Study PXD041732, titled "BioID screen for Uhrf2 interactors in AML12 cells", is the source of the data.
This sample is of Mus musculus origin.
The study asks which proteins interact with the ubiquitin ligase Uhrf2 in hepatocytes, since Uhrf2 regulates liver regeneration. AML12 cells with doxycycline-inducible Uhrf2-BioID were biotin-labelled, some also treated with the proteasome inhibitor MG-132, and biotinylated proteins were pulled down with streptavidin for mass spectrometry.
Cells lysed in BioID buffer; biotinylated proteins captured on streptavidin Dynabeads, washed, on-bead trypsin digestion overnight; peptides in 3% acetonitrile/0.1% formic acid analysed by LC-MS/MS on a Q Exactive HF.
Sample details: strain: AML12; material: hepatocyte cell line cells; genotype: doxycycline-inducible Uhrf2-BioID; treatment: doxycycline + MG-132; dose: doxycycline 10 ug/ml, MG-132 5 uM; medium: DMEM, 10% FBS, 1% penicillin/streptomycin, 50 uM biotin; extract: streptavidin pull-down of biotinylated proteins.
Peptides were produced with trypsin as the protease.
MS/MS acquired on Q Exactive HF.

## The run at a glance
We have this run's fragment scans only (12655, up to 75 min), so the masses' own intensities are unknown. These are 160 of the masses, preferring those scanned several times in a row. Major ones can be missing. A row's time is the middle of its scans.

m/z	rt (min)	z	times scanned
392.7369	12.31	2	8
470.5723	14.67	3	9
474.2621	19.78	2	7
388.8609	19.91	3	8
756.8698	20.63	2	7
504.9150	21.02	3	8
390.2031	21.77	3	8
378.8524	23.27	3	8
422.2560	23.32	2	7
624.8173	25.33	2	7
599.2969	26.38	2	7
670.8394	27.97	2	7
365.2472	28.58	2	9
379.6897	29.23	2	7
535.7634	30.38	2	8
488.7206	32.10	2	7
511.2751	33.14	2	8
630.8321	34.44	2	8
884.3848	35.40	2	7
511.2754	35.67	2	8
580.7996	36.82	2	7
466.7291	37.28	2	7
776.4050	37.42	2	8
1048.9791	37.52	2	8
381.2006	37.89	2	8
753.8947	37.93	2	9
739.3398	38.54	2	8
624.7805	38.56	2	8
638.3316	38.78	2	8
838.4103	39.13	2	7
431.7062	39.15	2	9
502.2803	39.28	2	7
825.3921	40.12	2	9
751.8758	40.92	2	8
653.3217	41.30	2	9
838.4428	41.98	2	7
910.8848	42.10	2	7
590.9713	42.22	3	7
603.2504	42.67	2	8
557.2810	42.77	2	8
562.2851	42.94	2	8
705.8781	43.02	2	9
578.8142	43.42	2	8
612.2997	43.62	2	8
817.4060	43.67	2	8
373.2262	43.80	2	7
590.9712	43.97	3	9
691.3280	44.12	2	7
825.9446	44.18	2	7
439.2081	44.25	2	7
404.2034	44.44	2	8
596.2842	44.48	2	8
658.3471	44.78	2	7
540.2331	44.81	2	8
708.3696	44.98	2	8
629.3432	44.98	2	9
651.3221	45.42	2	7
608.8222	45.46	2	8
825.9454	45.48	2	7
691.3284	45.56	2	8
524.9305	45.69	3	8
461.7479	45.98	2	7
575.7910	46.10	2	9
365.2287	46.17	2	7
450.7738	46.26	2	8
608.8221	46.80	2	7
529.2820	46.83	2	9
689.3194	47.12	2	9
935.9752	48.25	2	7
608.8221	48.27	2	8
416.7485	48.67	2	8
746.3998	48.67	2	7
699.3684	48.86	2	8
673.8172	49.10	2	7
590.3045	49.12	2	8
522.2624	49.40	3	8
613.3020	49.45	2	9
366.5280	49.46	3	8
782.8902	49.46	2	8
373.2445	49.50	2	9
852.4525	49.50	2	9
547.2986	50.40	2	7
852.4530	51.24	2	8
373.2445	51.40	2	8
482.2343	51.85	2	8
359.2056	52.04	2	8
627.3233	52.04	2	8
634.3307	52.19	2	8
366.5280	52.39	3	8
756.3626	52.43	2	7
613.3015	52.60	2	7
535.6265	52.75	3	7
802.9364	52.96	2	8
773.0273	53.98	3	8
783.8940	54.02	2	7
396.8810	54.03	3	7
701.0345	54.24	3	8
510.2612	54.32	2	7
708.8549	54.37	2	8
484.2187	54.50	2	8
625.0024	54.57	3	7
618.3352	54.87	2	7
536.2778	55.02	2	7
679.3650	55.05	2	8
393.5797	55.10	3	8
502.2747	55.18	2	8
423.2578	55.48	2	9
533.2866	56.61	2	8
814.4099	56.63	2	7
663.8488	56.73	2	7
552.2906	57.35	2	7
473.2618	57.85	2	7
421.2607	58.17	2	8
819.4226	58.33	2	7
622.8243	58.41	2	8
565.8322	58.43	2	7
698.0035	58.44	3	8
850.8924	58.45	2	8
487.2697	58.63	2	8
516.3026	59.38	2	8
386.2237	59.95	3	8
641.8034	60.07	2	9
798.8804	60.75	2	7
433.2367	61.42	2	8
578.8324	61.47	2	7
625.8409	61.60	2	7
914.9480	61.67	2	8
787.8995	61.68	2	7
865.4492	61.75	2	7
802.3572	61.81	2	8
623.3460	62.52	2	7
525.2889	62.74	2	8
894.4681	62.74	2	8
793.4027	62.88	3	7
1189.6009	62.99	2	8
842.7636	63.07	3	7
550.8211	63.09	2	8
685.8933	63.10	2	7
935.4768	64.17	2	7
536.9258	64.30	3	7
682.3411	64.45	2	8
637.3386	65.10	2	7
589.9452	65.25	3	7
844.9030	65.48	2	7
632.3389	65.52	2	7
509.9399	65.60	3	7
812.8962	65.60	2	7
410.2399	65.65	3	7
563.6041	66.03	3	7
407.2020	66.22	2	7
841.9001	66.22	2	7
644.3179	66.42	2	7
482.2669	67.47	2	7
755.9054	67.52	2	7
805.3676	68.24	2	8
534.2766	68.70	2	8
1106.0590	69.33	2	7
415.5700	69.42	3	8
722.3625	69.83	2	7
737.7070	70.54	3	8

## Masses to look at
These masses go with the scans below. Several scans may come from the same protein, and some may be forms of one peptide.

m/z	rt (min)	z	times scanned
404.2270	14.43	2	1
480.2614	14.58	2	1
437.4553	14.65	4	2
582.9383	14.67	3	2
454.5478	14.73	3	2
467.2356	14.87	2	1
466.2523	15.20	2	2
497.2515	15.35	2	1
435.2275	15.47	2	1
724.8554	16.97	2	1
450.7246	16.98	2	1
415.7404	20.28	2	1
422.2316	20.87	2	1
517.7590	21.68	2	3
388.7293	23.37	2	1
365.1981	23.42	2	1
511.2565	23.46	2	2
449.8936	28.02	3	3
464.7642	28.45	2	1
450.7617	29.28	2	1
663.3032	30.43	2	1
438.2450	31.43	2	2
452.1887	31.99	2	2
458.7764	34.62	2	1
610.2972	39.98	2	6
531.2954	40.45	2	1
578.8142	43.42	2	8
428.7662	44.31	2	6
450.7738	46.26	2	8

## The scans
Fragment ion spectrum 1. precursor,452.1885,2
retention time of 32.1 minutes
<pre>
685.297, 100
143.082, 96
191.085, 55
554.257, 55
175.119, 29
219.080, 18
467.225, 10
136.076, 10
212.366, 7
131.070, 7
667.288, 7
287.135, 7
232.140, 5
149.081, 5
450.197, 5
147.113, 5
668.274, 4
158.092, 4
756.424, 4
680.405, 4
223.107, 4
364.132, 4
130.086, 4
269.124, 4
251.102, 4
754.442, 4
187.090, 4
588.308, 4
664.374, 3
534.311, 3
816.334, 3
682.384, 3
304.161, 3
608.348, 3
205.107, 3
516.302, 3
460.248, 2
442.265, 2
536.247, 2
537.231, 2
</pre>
Proposed peptides:
#1 SMMSYER - 0.99
Marked peaks: 685.297 y5 | 191.085 a2 | 554.257 y4 | 175.119 y1 | 219.080 b2 | 467.225 y3 | 136.076 imm(Y) | 667.288 y5-H2O | 287.135 y2-NH3 | 450.197 y3-NH3 | 668.274 y5-NH3 | 158.092 y1-NH3 | 223.107 int. SY-CO | 251.102 int. SY | 816.334 y6 | 304.161 y2 | 536.247 y4-H2O | 537.231 y4-NH3

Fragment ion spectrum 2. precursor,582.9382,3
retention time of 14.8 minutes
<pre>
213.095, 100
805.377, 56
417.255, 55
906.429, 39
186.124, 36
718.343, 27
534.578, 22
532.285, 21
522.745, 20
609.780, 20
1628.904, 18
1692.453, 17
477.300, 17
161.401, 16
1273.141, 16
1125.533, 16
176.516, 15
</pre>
Proposed peptides:
#1 GKDQTSSHTSADDKNR - 0.90
Marked peaks: 805.377 y7 | 417.255 y3 | 906.429 y8 | 186.124 b2 | 718.343 y6 | 532.285 y4

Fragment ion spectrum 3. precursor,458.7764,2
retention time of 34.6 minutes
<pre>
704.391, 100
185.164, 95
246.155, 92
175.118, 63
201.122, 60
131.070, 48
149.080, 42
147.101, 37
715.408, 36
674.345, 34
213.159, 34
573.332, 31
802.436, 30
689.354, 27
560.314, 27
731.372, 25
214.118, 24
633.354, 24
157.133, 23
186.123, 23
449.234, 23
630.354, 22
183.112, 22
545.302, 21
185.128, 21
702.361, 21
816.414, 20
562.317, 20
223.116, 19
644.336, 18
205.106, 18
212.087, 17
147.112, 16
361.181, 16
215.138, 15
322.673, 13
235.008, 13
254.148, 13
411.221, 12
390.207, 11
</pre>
Proposed peptides:
#1 VIAALSNTK - 0.99
Marked peaks: 704.391 y7 | 185.164 a2 | 213.159 b2 | 633.354 y6 | 449.234 y4 | 562.317 y5 | 147.112 y1

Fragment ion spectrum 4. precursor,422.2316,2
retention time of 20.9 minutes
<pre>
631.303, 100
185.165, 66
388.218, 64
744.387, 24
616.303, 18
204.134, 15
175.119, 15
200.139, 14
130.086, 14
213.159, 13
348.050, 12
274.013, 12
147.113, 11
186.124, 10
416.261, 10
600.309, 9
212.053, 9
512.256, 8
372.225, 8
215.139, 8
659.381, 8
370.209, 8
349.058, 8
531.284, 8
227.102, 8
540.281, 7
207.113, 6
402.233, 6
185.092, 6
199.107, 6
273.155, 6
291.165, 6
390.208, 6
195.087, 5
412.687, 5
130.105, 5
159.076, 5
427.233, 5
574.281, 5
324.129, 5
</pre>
Proposed peptides:
#1 VLGGEPSGK - 0.99
Marked peaks: 631.303 y7 | 185.165 a2 | 388.218 y4 | 744.387 y8 | 204.134 y2 | 130.086 y1-NH3 | 213.159 b2 | 147.113 y1 | 186.124 y2-H2O | 370.209 y4-H2O | 227.102 int. EP | 185.092 int. PS | 199.107 int. EP-CO | 273.155 y3-H2O | 291.165 y3 | 574.281 y6

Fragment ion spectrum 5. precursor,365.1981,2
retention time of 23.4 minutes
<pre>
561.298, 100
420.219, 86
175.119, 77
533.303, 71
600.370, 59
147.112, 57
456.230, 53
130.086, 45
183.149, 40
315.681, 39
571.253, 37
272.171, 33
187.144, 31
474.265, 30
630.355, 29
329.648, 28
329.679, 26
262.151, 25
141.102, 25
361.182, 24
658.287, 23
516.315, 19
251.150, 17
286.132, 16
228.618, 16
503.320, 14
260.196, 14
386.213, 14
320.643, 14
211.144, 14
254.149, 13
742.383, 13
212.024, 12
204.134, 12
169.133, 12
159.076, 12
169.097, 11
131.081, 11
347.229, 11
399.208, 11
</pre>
Proposed peptides:
#1 APSLADR - 0.99
Marked peaks: 561.298 y5 | 175.119 y1 | 474.265 y4 | 329.679 y6^2 | 141.102 a2 | 361.182 y3 | 169.097 b2
Further peaks fit a co-eluting peptide: ASDGHSR [z=2] - 159.076 b2 | 262.151 y2 | 399.208 y3 | 456.230 y4 | 571.253 y5 | 658.287 y6

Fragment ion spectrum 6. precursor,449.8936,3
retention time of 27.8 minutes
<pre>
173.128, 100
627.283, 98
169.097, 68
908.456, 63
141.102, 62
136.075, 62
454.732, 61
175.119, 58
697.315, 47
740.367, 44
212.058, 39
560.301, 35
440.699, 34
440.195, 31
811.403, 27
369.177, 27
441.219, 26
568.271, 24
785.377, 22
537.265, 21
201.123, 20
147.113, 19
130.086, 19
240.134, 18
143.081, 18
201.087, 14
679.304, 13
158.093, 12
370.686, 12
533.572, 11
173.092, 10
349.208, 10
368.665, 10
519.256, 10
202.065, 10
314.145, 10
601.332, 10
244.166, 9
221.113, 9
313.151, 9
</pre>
Proposed peptides:
#1 APAAEPAIGEHER - 0.99
Marked peaks: 627.283 y5 | 169.097 b2 | 908.456 y8 | 141.102 a2 | 454.732 y8^2 | 175.119 y1 | 740.367 y6 | 811.403 y7 | 369.177 int. PAAE | 441.219 y3 | 537.265 b6 | 240.134 b3 | 143.081 int. AA | 201.087 int. AE | 158.093 y1-NH3 | 370.686 y6^2 | 173.092 int. AE-CO | 519.256 y9^2 | 314.145 y5^2 | 221.113 y3^2

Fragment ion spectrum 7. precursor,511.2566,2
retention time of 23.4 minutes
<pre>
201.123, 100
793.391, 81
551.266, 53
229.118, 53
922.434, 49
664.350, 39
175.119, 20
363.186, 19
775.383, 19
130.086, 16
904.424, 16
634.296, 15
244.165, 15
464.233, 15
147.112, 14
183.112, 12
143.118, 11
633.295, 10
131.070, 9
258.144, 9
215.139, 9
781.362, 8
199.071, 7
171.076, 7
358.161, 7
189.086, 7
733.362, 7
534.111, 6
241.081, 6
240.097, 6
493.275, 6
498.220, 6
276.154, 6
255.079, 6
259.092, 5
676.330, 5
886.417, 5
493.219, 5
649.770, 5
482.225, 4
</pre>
Proposed peptides:
#1 VEELSTSEK - 0.99
Marked peaks: 201.123 a2 | 793.391 y7 | 551.266 y5 | 229.118 b2 | 922.434 y8 | 664.350 y6 | 363.186 y3 | 775.383 y7-H2O | 130.086 y1-NH3 | 904.424 y8-H2O | 464.233 y4 | 147.112 y1 | 258.144 y2-H2O | 171.076 int. ST-H2O | 358.161 b3 | 189.086 int. ST | 241.081 int. EE-H2O | 276.154 y2 | 259.092 int. EE

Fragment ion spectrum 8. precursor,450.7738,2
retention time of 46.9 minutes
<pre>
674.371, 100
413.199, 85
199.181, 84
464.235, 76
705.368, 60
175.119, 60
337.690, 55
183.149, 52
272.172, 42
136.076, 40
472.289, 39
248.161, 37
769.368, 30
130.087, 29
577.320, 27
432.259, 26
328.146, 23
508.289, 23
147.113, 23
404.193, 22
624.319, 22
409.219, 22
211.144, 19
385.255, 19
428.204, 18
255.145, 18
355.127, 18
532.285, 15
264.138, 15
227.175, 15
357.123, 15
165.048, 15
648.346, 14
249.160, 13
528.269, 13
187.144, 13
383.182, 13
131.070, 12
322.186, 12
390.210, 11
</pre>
Proposed peptides:
#1 ILPISETK - 0.99
Marked peaks: 674.371 y6 | 199.181 a2 | 464.235 y4 | 337.690 y6^2 | 248.161 y2 | 130.087 y1-NH3 | 577.320 y5 | 147.113 y1 | 227.175 b2 | 528.269 int. PISET

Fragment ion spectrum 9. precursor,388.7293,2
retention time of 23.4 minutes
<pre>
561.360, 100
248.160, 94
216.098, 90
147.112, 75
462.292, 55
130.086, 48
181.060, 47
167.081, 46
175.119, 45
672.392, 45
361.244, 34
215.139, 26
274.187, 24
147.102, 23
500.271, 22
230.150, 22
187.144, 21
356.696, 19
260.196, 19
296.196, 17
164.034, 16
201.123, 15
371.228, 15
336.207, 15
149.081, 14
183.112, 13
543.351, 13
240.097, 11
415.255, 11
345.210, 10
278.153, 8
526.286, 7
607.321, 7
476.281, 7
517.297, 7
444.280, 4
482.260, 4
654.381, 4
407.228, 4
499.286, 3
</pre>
Proposed peptides:
#1 SQVTLTK - 0.99
Marked peaks: 561.360 y5 | 248.160 y2 | 216.098 b2 | 147.112 y1 | 462.292 y4 | 130.086 y1-NH3 | 672.392 y6-NH3 | 361.244 y3 | 215.139 int. TL | 230.150 y2-H2O | 187.144 int. TL-CO | 201.123 int. VT | 336.207 y6-H2O^2 | 183.112 int. VT-H2O | 543.351 y5-H2O | 415.255 int. VTLT | 345.210 y6^2 | 444.280 y4-H2O

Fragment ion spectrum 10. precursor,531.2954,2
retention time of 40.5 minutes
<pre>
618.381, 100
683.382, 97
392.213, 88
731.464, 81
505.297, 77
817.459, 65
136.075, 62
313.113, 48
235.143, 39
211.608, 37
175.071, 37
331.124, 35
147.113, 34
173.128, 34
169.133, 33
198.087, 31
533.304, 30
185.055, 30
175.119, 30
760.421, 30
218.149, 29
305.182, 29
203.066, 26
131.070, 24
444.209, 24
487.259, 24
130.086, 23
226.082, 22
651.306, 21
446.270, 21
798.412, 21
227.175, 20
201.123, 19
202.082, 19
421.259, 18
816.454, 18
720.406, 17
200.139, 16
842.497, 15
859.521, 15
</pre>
Proposed peptides:
#1 DSQLIISSAK - 0.99
Marked peaks: 618.381 y6 | 392.213 y4 | 731.464 y7 | 505.297 y5 | 313.113 b3-H2O | 175.071 a2 | 331.124 b3 | 147.113 y1 | 185.055 b2-H2O | 218.149 y2 | 305.182 y3 | 203.066 b2 | 444.209 b4 | 130.086 y1-NH3 | 227.175 int. LI | 201.123 y2-NH3 | 421.259 y8-H2O^2 | 200.139 y2-H2O | 842.497 y8-NH3 | 859.521 y8

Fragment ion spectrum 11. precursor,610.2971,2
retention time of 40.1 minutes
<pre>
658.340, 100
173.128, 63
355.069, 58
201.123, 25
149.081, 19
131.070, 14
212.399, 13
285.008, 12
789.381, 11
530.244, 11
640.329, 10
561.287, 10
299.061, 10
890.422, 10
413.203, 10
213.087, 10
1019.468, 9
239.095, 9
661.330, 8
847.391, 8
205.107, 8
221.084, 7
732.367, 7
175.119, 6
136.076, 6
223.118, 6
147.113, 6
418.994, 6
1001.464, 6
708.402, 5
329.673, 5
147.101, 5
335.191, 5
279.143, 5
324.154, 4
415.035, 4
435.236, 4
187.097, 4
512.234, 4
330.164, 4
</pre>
Proposed peptides:
#1 SLETMPPETSK - 0.99
Marked peaks: 658.340 y6 | 173.128 a2 | 201.123 b2 | 789.381 y7 | 640.329 y6-H2O | 561.287 y5 | 890.422 y8 | 413.203 b4-H2O | 1019.468 y9 | 147.113 y1 | 1001.464 y9-H2O | 329.673 y6^2 | 335.191 y3 | 324.154 int. PPE | 512.234 int. PPETS | 330.164 b3

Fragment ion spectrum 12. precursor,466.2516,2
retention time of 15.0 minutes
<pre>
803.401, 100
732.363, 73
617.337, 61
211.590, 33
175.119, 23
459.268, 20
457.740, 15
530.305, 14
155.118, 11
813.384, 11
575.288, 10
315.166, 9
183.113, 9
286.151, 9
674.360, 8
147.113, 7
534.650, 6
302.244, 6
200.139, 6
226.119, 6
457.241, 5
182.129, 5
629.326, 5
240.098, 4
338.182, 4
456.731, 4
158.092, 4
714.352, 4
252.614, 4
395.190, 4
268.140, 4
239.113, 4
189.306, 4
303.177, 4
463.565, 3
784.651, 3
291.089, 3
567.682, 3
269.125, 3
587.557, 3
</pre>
Proposed peptides:
#1 KADSAGVQR - 0.99
Marked peaks: 803.401 y8 | 732.363 y7 | 617.337 y6 | 175.119 y1 | 459.268 y4 | 457.740 p-NH3^2 | 530.305 y5 | 315.166 b3 | 183.113 b2-NH3 | 286.151 y2-NH3 | 200.139 b2 | 182.129 b2-H2O | 629.326 b7 | 158.092 y1-NH3 | 714.352 y7-H2O | 303.177 y2

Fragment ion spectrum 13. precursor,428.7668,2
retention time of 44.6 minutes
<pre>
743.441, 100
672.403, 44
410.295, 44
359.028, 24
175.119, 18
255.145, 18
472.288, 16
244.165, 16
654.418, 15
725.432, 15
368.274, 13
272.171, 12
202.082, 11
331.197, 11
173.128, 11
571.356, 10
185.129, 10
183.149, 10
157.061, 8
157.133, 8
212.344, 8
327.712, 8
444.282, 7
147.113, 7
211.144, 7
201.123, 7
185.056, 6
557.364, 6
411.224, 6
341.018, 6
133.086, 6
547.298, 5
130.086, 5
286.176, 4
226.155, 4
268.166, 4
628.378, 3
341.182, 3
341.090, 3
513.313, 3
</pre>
Proposed peptides: unknown

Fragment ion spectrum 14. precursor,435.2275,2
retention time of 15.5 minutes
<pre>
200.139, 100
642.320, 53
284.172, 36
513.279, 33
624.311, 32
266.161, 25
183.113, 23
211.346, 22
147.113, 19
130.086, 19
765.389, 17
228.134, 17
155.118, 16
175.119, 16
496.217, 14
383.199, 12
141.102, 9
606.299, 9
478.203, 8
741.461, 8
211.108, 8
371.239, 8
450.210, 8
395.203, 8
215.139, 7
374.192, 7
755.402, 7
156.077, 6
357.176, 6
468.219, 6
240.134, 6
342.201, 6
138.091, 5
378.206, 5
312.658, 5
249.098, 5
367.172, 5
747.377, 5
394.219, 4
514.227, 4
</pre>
Proposed peptides:
#1 NLETQHK - 0.99
Marked peaks: 200.139 a2 | 642.320 y5 | 284.172 y2 | 513.279 y4 | 624.311 y5-H2O | 266.161 y2-H2O | 147.113 y1 | 130.086 y1-NH3 | 228.134 b2 | 496.217 int. ETQH | 211.108 b2-NH3 | 395.203 y3-NH3 | 755.402 y6 | 357.176 b3 | 378.206 y6^2 | 312.658 y5-H2O^2 | 367.172 int. TQH | 394.219 y3-H2O

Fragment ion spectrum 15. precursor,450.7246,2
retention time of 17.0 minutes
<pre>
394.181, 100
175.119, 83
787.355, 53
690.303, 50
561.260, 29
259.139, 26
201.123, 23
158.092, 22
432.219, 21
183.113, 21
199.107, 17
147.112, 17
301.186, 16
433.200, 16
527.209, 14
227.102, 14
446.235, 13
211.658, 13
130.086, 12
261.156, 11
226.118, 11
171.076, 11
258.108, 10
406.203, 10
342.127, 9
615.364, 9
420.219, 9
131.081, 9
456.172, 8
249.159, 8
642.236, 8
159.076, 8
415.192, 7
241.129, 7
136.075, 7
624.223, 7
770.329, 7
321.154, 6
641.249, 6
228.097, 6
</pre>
Proposed peptides:
#1 IPEDNANK - 0.99
Marked peaks: 394.181 y7^2 | 787.355 y7 | 690.303 y6 | 561.260 y5 | 147.112 y1 | 527.209 int. PEDNA | 446.235 y4 | 130.086 y1-NH3 | 261.156 y2 | 342.127 int. PED | 456.172 int. PEDN | 770.329 y7-NH3 | 641.249 int. PEDNAN

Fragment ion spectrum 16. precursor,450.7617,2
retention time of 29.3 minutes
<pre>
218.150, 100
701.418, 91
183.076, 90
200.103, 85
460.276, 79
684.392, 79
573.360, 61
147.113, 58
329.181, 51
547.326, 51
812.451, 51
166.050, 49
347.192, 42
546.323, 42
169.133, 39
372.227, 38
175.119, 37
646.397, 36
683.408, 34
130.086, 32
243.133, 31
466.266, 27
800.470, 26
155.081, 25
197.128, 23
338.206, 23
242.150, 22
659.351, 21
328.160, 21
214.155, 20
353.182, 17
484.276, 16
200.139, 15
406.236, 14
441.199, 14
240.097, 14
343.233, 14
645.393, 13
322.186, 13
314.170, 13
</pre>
Proposed peptides:
#1 AQQILEAK - 0.98
Marked peaks: 218.150 y2 | 701.418 y6 | 183.076 b2-NH3 | 200.103 b2 | 460.276 y4 | 684.392 y6-NH3 | 573.360 y5 | 147.113 y1 | 329.181 y3-H2O | 812.451 y7-NH3 | 347.192 y3 | 683.408 y6-H2O | 130.086 y1-NH3 | 243.133 int. LE | 242.150 int. QI | 328.160 b3 | 214.155 int. QI-CO | 484.276 int. QILE | 200.139 y2-H2O | 406.236 y7-H2O^2 | 314.170 int. LEA

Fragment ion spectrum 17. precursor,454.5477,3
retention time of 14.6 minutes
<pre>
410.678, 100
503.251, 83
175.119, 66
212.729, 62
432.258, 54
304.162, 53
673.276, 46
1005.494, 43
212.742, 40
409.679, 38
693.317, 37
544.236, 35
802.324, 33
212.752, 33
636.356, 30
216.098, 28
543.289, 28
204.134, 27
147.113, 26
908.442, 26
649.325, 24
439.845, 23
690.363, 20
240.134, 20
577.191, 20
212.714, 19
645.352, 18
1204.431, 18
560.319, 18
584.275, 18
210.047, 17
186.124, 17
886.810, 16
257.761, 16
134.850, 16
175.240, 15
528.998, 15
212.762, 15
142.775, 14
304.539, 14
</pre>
Proposed peptides:
#1 EREEEEQKER - 0.99
Marked peaks: 175.119 y1 | 432.258 y3 | 304.162 y2 | 673.276 b5 | 544.236 b4 | 802.324 b6 | 543.289 y4-NH3 | 560.319 y4

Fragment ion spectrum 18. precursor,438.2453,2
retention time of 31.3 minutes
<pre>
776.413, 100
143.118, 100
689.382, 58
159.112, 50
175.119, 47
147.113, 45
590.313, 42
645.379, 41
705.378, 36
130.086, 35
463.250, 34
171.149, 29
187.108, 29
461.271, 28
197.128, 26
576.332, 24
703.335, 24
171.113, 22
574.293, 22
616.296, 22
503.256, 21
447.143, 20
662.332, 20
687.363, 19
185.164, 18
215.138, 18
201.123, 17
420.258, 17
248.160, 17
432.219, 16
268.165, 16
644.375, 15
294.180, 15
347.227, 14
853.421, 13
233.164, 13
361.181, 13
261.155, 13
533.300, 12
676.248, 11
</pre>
Proposed peptides:
#1 VSVENSLK - 0.99
Marked peaks: 776.413 y7 | 689.382 y6 | 159.112 a2 | 147.113 y1 | 590.313 y5 | 130.086 y1-NH3 | 187.108 b2 | 461.271 y4 | 616.296 b6 | 268.165 b3-H2O | 347.227 y3

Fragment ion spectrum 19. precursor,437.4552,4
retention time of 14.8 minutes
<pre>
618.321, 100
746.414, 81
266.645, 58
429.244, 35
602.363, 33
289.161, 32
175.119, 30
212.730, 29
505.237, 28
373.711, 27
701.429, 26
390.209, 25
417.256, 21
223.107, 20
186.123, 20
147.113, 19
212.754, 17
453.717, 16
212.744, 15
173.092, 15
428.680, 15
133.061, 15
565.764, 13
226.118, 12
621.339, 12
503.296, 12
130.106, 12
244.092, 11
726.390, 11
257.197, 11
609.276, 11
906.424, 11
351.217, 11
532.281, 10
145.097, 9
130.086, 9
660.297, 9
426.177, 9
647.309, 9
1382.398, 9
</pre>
Same neutral mass as scan 2, at another charge and at about the same time. Recurring here: scan 2's b2, y3, y4 and y8.
Proposed peptides:
#1 GKDQTSSHTSADDKNR - 0.99
Marked peaks: 266.645 y4^2 | 289.161 y2 | 175.119 y1 | 417.256 y3 | 186.123 b2 | 453.717 y8^2 | 565.764 y10^2 | 609.276 y11^2 | 906.424 y8 | 532.281 y4 | 647.309 y5

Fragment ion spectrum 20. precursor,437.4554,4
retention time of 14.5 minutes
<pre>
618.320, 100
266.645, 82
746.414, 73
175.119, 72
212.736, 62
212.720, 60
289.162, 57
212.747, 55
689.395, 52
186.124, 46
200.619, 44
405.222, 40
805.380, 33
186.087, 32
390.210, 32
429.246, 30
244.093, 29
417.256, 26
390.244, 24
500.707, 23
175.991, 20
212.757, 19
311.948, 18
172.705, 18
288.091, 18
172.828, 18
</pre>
The same neutral mass as scan 2, in a different charge state and at about the same time. Shared peaks include that scan's b2, y3 and y7.
Proposed peptides:
#1 GKDQTSSHTSADDKNR - 0.90
Marked peaks: 266.645 y4^2 | 175.119 y1 | 289.162 y2 | 186.124 b2 | 200.619 y3-NH3^2 | 805.380 y7 | 417.256 y3

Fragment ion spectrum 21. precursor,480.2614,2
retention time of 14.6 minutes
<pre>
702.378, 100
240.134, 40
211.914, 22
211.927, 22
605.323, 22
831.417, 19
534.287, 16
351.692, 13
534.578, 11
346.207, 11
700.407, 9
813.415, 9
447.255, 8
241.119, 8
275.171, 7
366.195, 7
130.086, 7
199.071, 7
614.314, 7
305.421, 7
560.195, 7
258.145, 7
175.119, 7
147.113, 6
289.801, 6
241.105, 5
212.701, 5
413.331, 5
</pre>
Proposed peptides:
#1 KEPASTAGAK - 0.99
Marked peaks: 702.378 y8 | 240.134 b2-H2O | 605.323 y7 | 831.417 y9 | 534.287 y6 | 351.692 y8^2 | 346.207 y4 | 813.415 b9 | 447.255 y5 | 241.119 b2-NH3 | 275.171 y3 | 130.086 y1-NH3 | 614.314 b6 | 258.145 b2 | 147.113 y1

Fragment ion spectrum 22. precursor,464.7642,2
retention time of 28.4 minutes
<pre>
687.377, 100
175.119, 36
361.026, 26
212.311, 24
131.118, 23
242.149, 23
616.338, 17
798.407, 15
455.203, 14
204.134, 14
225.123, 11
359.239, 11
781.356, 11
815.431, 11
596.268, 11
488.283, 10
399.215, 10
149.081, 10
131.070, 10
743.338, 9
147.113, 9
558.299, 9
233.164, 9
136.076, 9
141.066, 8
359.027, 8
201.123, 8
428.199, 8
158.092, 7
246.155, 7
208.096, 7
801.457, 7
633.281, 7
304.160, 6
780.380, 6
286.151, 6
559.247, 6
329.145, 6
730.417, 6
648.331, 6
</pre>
Proposed peptides:
#1 LQAQEIAR - 0.99
Marked peaks: 687.377 y6 | 175.119 y1 | 242.149 b2 | 616.338 y5 | 798.407 y7-NH3 | 225.123 b2-NH3 | 359.239 y3 | 815.431 y7 | 488.283 y4 | 399.215 y7-H2O^2 | 158.092 y1-NH3 | 246.155 y2 | 329.145 int. AQE

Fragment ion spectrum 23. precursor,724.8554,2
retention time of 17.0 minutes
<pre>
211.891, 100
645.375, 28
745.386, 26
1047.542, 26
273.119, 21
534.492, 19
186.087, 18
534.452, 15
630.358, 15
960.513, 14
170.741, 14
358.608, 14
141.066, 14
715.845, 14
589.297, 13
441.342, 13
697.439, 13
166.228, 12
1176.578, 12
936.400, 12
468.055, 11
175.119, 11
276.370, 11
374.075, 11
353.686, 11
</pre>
Proposed peptides:
#1 ANSESSKDGLNQAK - 0.90
Marked peaks: 745.386 y7 | 1047.542 y10 | 273.119 b3 | 186.087 b2 | 630.358 y6 | 960.513 y9 | 715.845 p-H2O^2 | 1176.578 y11

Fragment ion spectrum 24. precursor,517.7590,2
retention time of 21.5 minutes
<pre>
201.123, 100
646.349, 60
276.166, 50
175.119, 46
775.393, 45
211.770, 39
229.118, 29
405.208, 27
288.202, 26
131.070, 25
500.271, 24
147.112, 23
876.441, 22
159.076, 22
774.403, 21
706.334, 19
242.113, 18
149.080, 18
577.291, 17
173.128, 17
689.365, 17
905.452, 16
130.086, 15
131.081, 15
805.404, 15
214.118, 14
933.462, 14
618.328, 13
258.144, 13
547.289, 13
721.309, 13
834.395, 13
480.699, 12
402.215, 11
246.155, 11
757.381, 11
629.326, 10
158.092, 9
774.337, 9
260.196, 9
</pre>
Proposed peptides:
#1 TGTEQLETR - 0.99
Marked peaks: 646.349 y5 | 276.166 y2 | 175.119 y1 | 775.393 y6 | 405.208 y3 | 876.441 y7 | 159.076 b2 | 242.113 b3-H2O | 131.081 a2 | 933.462 y8 | 757.381 y6-H2O | 629.326 y5-NH3 | 158.092 y1-NH3

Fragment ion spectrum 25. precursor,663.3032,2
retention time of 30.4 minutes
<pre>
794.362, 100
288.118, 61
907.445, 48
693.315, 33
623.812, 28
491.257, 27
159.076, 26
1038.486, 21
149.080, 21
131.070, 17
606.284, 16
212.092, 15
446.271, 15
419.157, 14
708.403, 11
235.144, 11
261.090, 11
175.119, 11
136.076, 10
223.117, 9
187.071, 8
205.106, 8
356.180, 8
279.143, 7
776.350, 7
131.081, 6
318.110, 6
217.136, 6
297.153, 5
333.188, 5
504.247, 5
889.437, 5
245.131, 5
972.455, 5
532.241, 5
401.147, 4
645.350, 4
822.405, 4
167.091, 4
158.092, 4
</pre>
Proposed peptides:
#1 TGEMLTSDSASAR - 0.99
Marked peaks: 794.362 y8 | 288.118 b3 | 907.445 y9 | 693.315 y7 | 491.257 y5 | 159.076 b2 | 1038.486 y10 | 606.284 y6 | 419.157 b4 | 261.090 int. EM | 175.119 y1 | 187.071 int. GE | 776.350 y8-H2O | 131.081 a2 | 318.110 int. GEM | 217.136 int. ML-CO | 333.188 y3 | 504.247 a5 | 889.437 y9-H2O | 245.131 int. ML | 532.241 b5 | 401.147 b4-H2O | 158.092 y1-NH3

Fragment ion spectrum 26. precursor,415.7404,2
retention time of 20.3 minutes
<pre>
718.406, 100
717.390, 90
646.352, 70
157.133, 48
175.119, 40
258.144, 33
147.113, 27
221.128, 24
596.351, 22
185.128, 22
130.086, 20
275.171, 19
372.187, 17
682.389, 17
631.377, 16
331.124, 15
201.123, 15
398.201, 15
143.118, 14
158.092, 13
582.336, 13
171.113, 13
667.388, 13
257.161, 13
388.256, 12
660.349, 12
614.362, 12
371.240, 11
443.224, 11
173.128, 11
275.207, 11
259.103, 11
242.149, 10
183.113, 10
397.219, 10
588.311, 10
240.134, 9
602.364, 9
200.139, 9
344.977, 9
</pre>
Proposed peptides:
#1 IAGSNLQK - 0.99
Marked peaks: 717.390 y7 | 646.352 y6 | 157.133 a2 | 258.144 y2-NH3 | 147.113 y1 | 185.128 b2 | 130.086 y1-NH3 | 275.171 y2 | 372.187 int. GSNL | 257.161 y2-H2O | 388.256 y3 | 443.224 b5 | 259.103 int. GSN | 242.149 b3

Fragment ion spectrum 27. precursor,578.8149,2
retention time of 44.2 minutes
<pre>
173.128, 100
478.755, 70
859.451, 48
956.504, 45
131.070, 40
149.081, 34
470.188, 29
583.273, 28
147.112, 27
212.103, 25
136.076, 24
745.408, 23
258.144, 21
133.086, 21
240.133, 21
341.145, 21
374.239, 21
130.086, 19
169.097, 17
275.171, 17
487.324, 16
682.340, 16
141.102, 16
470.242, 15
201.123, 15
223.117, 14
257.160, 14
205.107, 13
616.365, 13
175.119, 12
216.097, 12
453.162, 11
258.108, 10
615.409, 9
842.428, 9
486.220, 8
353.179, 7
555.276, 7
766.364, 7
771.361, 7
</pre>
Proposed peptides:
#1 SLPNEEIVQK - 0.99
Marked peaks: 173.128 a2 | 478.755 y8^2 | 859.451 y7 | 956.504 y8 | 470.188 int. PNEE | 583.273 int. PNEEI | 147.112 y1 | 212.103 int. PN | 745.408 y6 | 258.144 y2-NH3 | 341.145 int. PNE | 374.239 y3 | 130.086 y1-NH3 | 275.171 y2 | 487.324 y4 | 682.340 int. PNEEIV | 470.242 y8-NH3^2 | 201.123 b2 | 257.160 y2-H2O | 616.365 y5 | 842.428 y7-NH3 | 486.220 int. NEEI | 766.364 b7-NH3

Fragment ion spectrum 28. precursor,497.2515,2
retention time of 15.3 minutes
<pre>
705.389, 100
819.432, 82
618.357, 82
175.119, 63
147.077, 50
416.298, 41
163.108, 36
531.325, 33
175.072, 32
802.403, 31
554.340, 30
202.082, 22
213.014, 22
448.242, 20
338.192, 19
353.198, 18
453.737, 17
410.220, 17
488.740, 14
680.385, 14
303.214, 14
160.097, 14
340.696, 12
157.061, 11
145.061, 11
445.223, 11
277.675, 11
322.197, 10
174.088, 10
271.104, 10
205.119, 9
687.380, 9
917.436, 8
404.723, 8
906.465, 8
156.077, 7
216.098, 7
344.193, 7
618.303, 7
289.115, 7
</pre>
Proposed peptides:
#1 SSNSSDLKR - 0.99
Marked peaks: 705.389 y6 | 819.432 y7 | 618.357 y5 | 175.119 y1 | 147.077 a2 | 416.298 y3 | 531.325 y4 | 175.072 b2 | 802.403 y7-NH3 | 202.082 int. SN | 353.198 y6^2 | 453.737 y8^2 | 410.220 y7^2 | 488.740 p-NH3^2 | 303.214 y2 | 157.061 b2-H2O | 445.223 y8-NH3^2 | 174.088 int. SN-CO | 271.104 b3-H2O | 687.380 y6-H2O | 906.465 y8 | 344.193 y6-H2O^2 | 289.115 b3

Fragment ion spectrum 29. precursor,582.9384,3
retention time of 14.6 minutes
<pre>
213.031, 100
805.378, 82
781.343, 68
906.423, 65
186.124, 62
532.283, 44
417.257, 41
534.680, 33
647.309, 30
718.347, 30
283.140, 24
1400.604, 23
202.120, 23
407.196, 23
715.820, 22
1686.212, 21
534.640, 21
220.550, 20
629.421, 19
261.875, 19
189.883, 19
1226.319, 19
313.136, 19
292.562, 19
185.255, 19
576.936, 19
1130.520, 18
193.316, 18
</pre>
Same precursor as scan 2 and at about the same time. The peaks in common include scan 2's b2, y3, y4, y6, y7 and y8.
Proposed peptides:
#1 GKDQTSSHTSADDKNR - 0.99
Marked peaks: 805.378 y7 | 781.343 y14^2 | 906.423 y8 | 186.124 b2 | 532.283 y4 | 417.257 y3 | 647.309 y5 | 718.347 y6 | 283.140 b3-H2O | 576.936 p-H2O^3 | 1130.520 y10

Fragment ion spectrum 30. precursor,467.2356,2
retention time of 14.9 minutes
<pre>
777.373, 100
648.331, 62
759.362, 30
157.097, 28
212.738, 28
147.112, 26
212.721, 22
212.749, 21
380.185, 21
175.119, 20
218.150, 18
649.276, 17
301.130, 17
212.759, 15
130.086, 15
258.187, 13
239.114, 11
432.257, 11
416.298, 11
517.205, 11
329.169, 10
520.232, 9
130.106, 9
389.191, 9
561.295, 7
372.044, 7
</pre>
Proposed peptides:
#1 GVESEREK - 0.99
Marked peaks: 777.373 y6 | 648.331 y5 | 759.362 y6-H2O | 157.097 b2 | 147.112 y1 | 380.185 y6-H2O^2 | 130.086 y1-NH3 | 432.257 y3 | 389.191 y6^2 | 561.295 y4

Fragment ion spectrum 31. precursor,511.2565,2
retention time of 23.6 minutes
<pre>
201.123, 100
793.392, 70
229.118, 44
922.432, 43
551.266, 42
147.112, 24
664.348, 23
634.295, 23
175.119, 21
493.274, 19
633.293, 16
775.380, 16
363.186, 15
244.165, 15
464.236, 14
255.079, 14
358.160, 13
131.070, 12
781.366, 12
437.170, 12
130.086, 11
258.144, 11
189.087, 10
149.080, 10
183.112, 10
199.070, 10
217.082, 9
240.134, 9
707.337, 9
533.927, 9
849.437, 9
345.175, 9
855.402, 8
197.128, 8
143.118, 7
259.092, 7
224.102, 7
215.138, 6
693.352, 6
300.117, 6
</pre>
The same precursor as scan 7 and at about the same time. Shared peaks include that scan's b3, y1, y3, y4, y5, y6, y7 and y8.
Proposed peptides:
#1 VEELSTSEK - 0.99
Marked peaks: 201.123 a2 | 793.392 y7 | 229.118 b2 | 922.432 y8 | 551.266 y5 | 147.112 y1 | 664.348 y6 | 775.380 y7-H2O | 363.186 y3 | 464.236 y4 | 358.160 b3 | 130.086 y1-NH3 | 258.144 y2-H2O | 189.087 int. ST | 199.070 int. SE-H2O | 217.082 int. SE | 345.175 y3-H2O | 259.092 int. EE

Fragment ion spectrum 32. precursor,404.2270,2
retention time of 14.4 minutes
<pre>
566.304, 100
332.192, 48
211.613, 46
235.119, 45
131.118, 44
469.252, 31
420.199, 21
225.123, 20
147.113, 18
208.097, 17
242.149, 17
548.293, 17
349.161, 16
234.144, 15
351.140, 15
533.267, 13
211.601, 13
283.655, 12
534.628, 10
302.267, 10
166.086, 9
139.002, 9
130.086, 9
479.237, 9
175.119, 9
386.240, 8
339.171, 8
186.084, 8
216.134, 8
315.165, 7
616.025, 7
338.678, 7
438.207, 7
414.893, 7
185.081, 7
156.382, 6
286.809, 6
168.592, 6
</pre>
Proposed peptides:
#1 IQPHNAK - 0.95
Marked peaks: 566.304 y5 | 332.192 y3 | 235.119 int. PH | 469.252 y4 | 420.199 int. PHNA | 225.123 b2-NH3 | 147.113 y1 | 242.149 b2 | 349.161 int. PHN | 283.655 y5^2 | 130.086 y1-NH3 | 339.171 y6-NH3^2 | 315.165 y3-NH3

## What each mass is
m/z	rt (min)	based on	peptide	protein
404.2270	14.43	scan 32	IQPHNAK	Gnl2
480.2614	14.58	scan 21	KEPASTAGAK	Brca1
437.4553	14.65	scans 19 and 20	GKDQTSSHTSADDKNR	Glyr1
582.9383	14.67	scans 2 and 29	GKDQTSSHTSADDKNR	Glyr1
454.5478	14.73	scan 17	EREEEEQKER	Acin1
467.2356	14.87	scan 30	GVESEREK	Acin1
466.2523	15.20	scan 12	KADSAGVQR	Brca1
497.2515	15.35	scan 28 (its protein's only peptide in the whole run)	SSNSSDLKR	Zfx (or a close relative) (rests on one peptide)
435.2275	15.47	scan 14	NLETQHK	Cebpb
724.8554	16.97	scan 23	ANSESSKDGLNQAK	Wapl
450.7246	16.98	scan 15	IPEDNANK	Wapl
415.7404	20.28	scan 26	IAGSNLQK	Brca1
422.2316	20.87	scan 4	VLGGEPSGK	Brca1
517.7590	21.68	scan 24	TGTEQLETR	Brca1
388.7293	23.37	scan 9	SQVTLTK	Son
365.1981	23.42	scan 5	APSLADR	Gatad2b
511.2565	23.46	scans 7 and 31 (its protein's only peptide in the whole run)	VEELSTSEK	Nrif1 (rests on one peptide)
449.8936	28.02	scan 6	APAAEPAIGEHER	Cebpb
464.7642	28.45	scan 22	LQAQEIAR	Baz2b
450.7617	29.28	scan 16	AQQILEAK	Baz2b (or a close relative)
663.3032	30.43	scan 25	TGEMLTSDSASAR	Brca1
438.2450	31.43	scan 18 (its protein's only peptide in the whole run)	VSVENSLK	Knop1 (rests on one peptide)
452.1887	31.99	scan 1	SMMSYER	Son
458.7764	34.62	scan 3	VIAALSNTK	Baz2b
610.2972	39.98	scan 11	SLETMPPETSK	Son
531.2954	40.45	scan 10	DSQLIISSAK	Wapl
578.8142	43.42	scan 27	SLPNEEIVQK	Son
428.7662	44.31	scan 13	no label	-
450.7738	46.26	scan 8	ILPISETK	Son

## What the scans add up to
- Scans 1, 8, 9, 11 and 27: 5 peptides of Protein SON (Son, Q9QX47). These scans cover residues 55-64, 274-284, 1011-1017, 1595-1602 and 2185-2191 of its 2444 residues.
- Scans 3, 16 and 22: 3 peptides of Bromodomain adjacent to zinc finger domain protein 2B (Baz2b, A2AUY4). These scans cover residues 407-415, 806-813 and 878-885 of its 2123 residues. 1 of the peptides could also come from a close relative.
- Scans 4, 12, 21, 24, 25 and 26: 6 peptides of Breast cancer type 1 susceptibility protein homolog (Brca1, P48754). These scans cover residues 386-398, 513-521, 551-558, 570-579, 721-729 and 742-750 of its 1812 residues.
- Scans 6 and 14: 2 peptides of CCAAT/enhancer-binding protein beta (Cebpb, P28033). These scans cover residues 47-59 and 247-253 of its 296 residues.
- Scans 10, 15 and 23: 3 peptides of Wings apart-like protein homolog (Wapl, Q65Z40). These scans cover residues 150-157, 333-346 and 887-896 of its 1200 residues.
- Scans 17 and 30: 2 peptides of Apoptotic chromatin condensation inducer in the nucleus (Acin1, Q9JIX8). These scans cover residues 518-525 and 1253-1262 of its 1338 residues.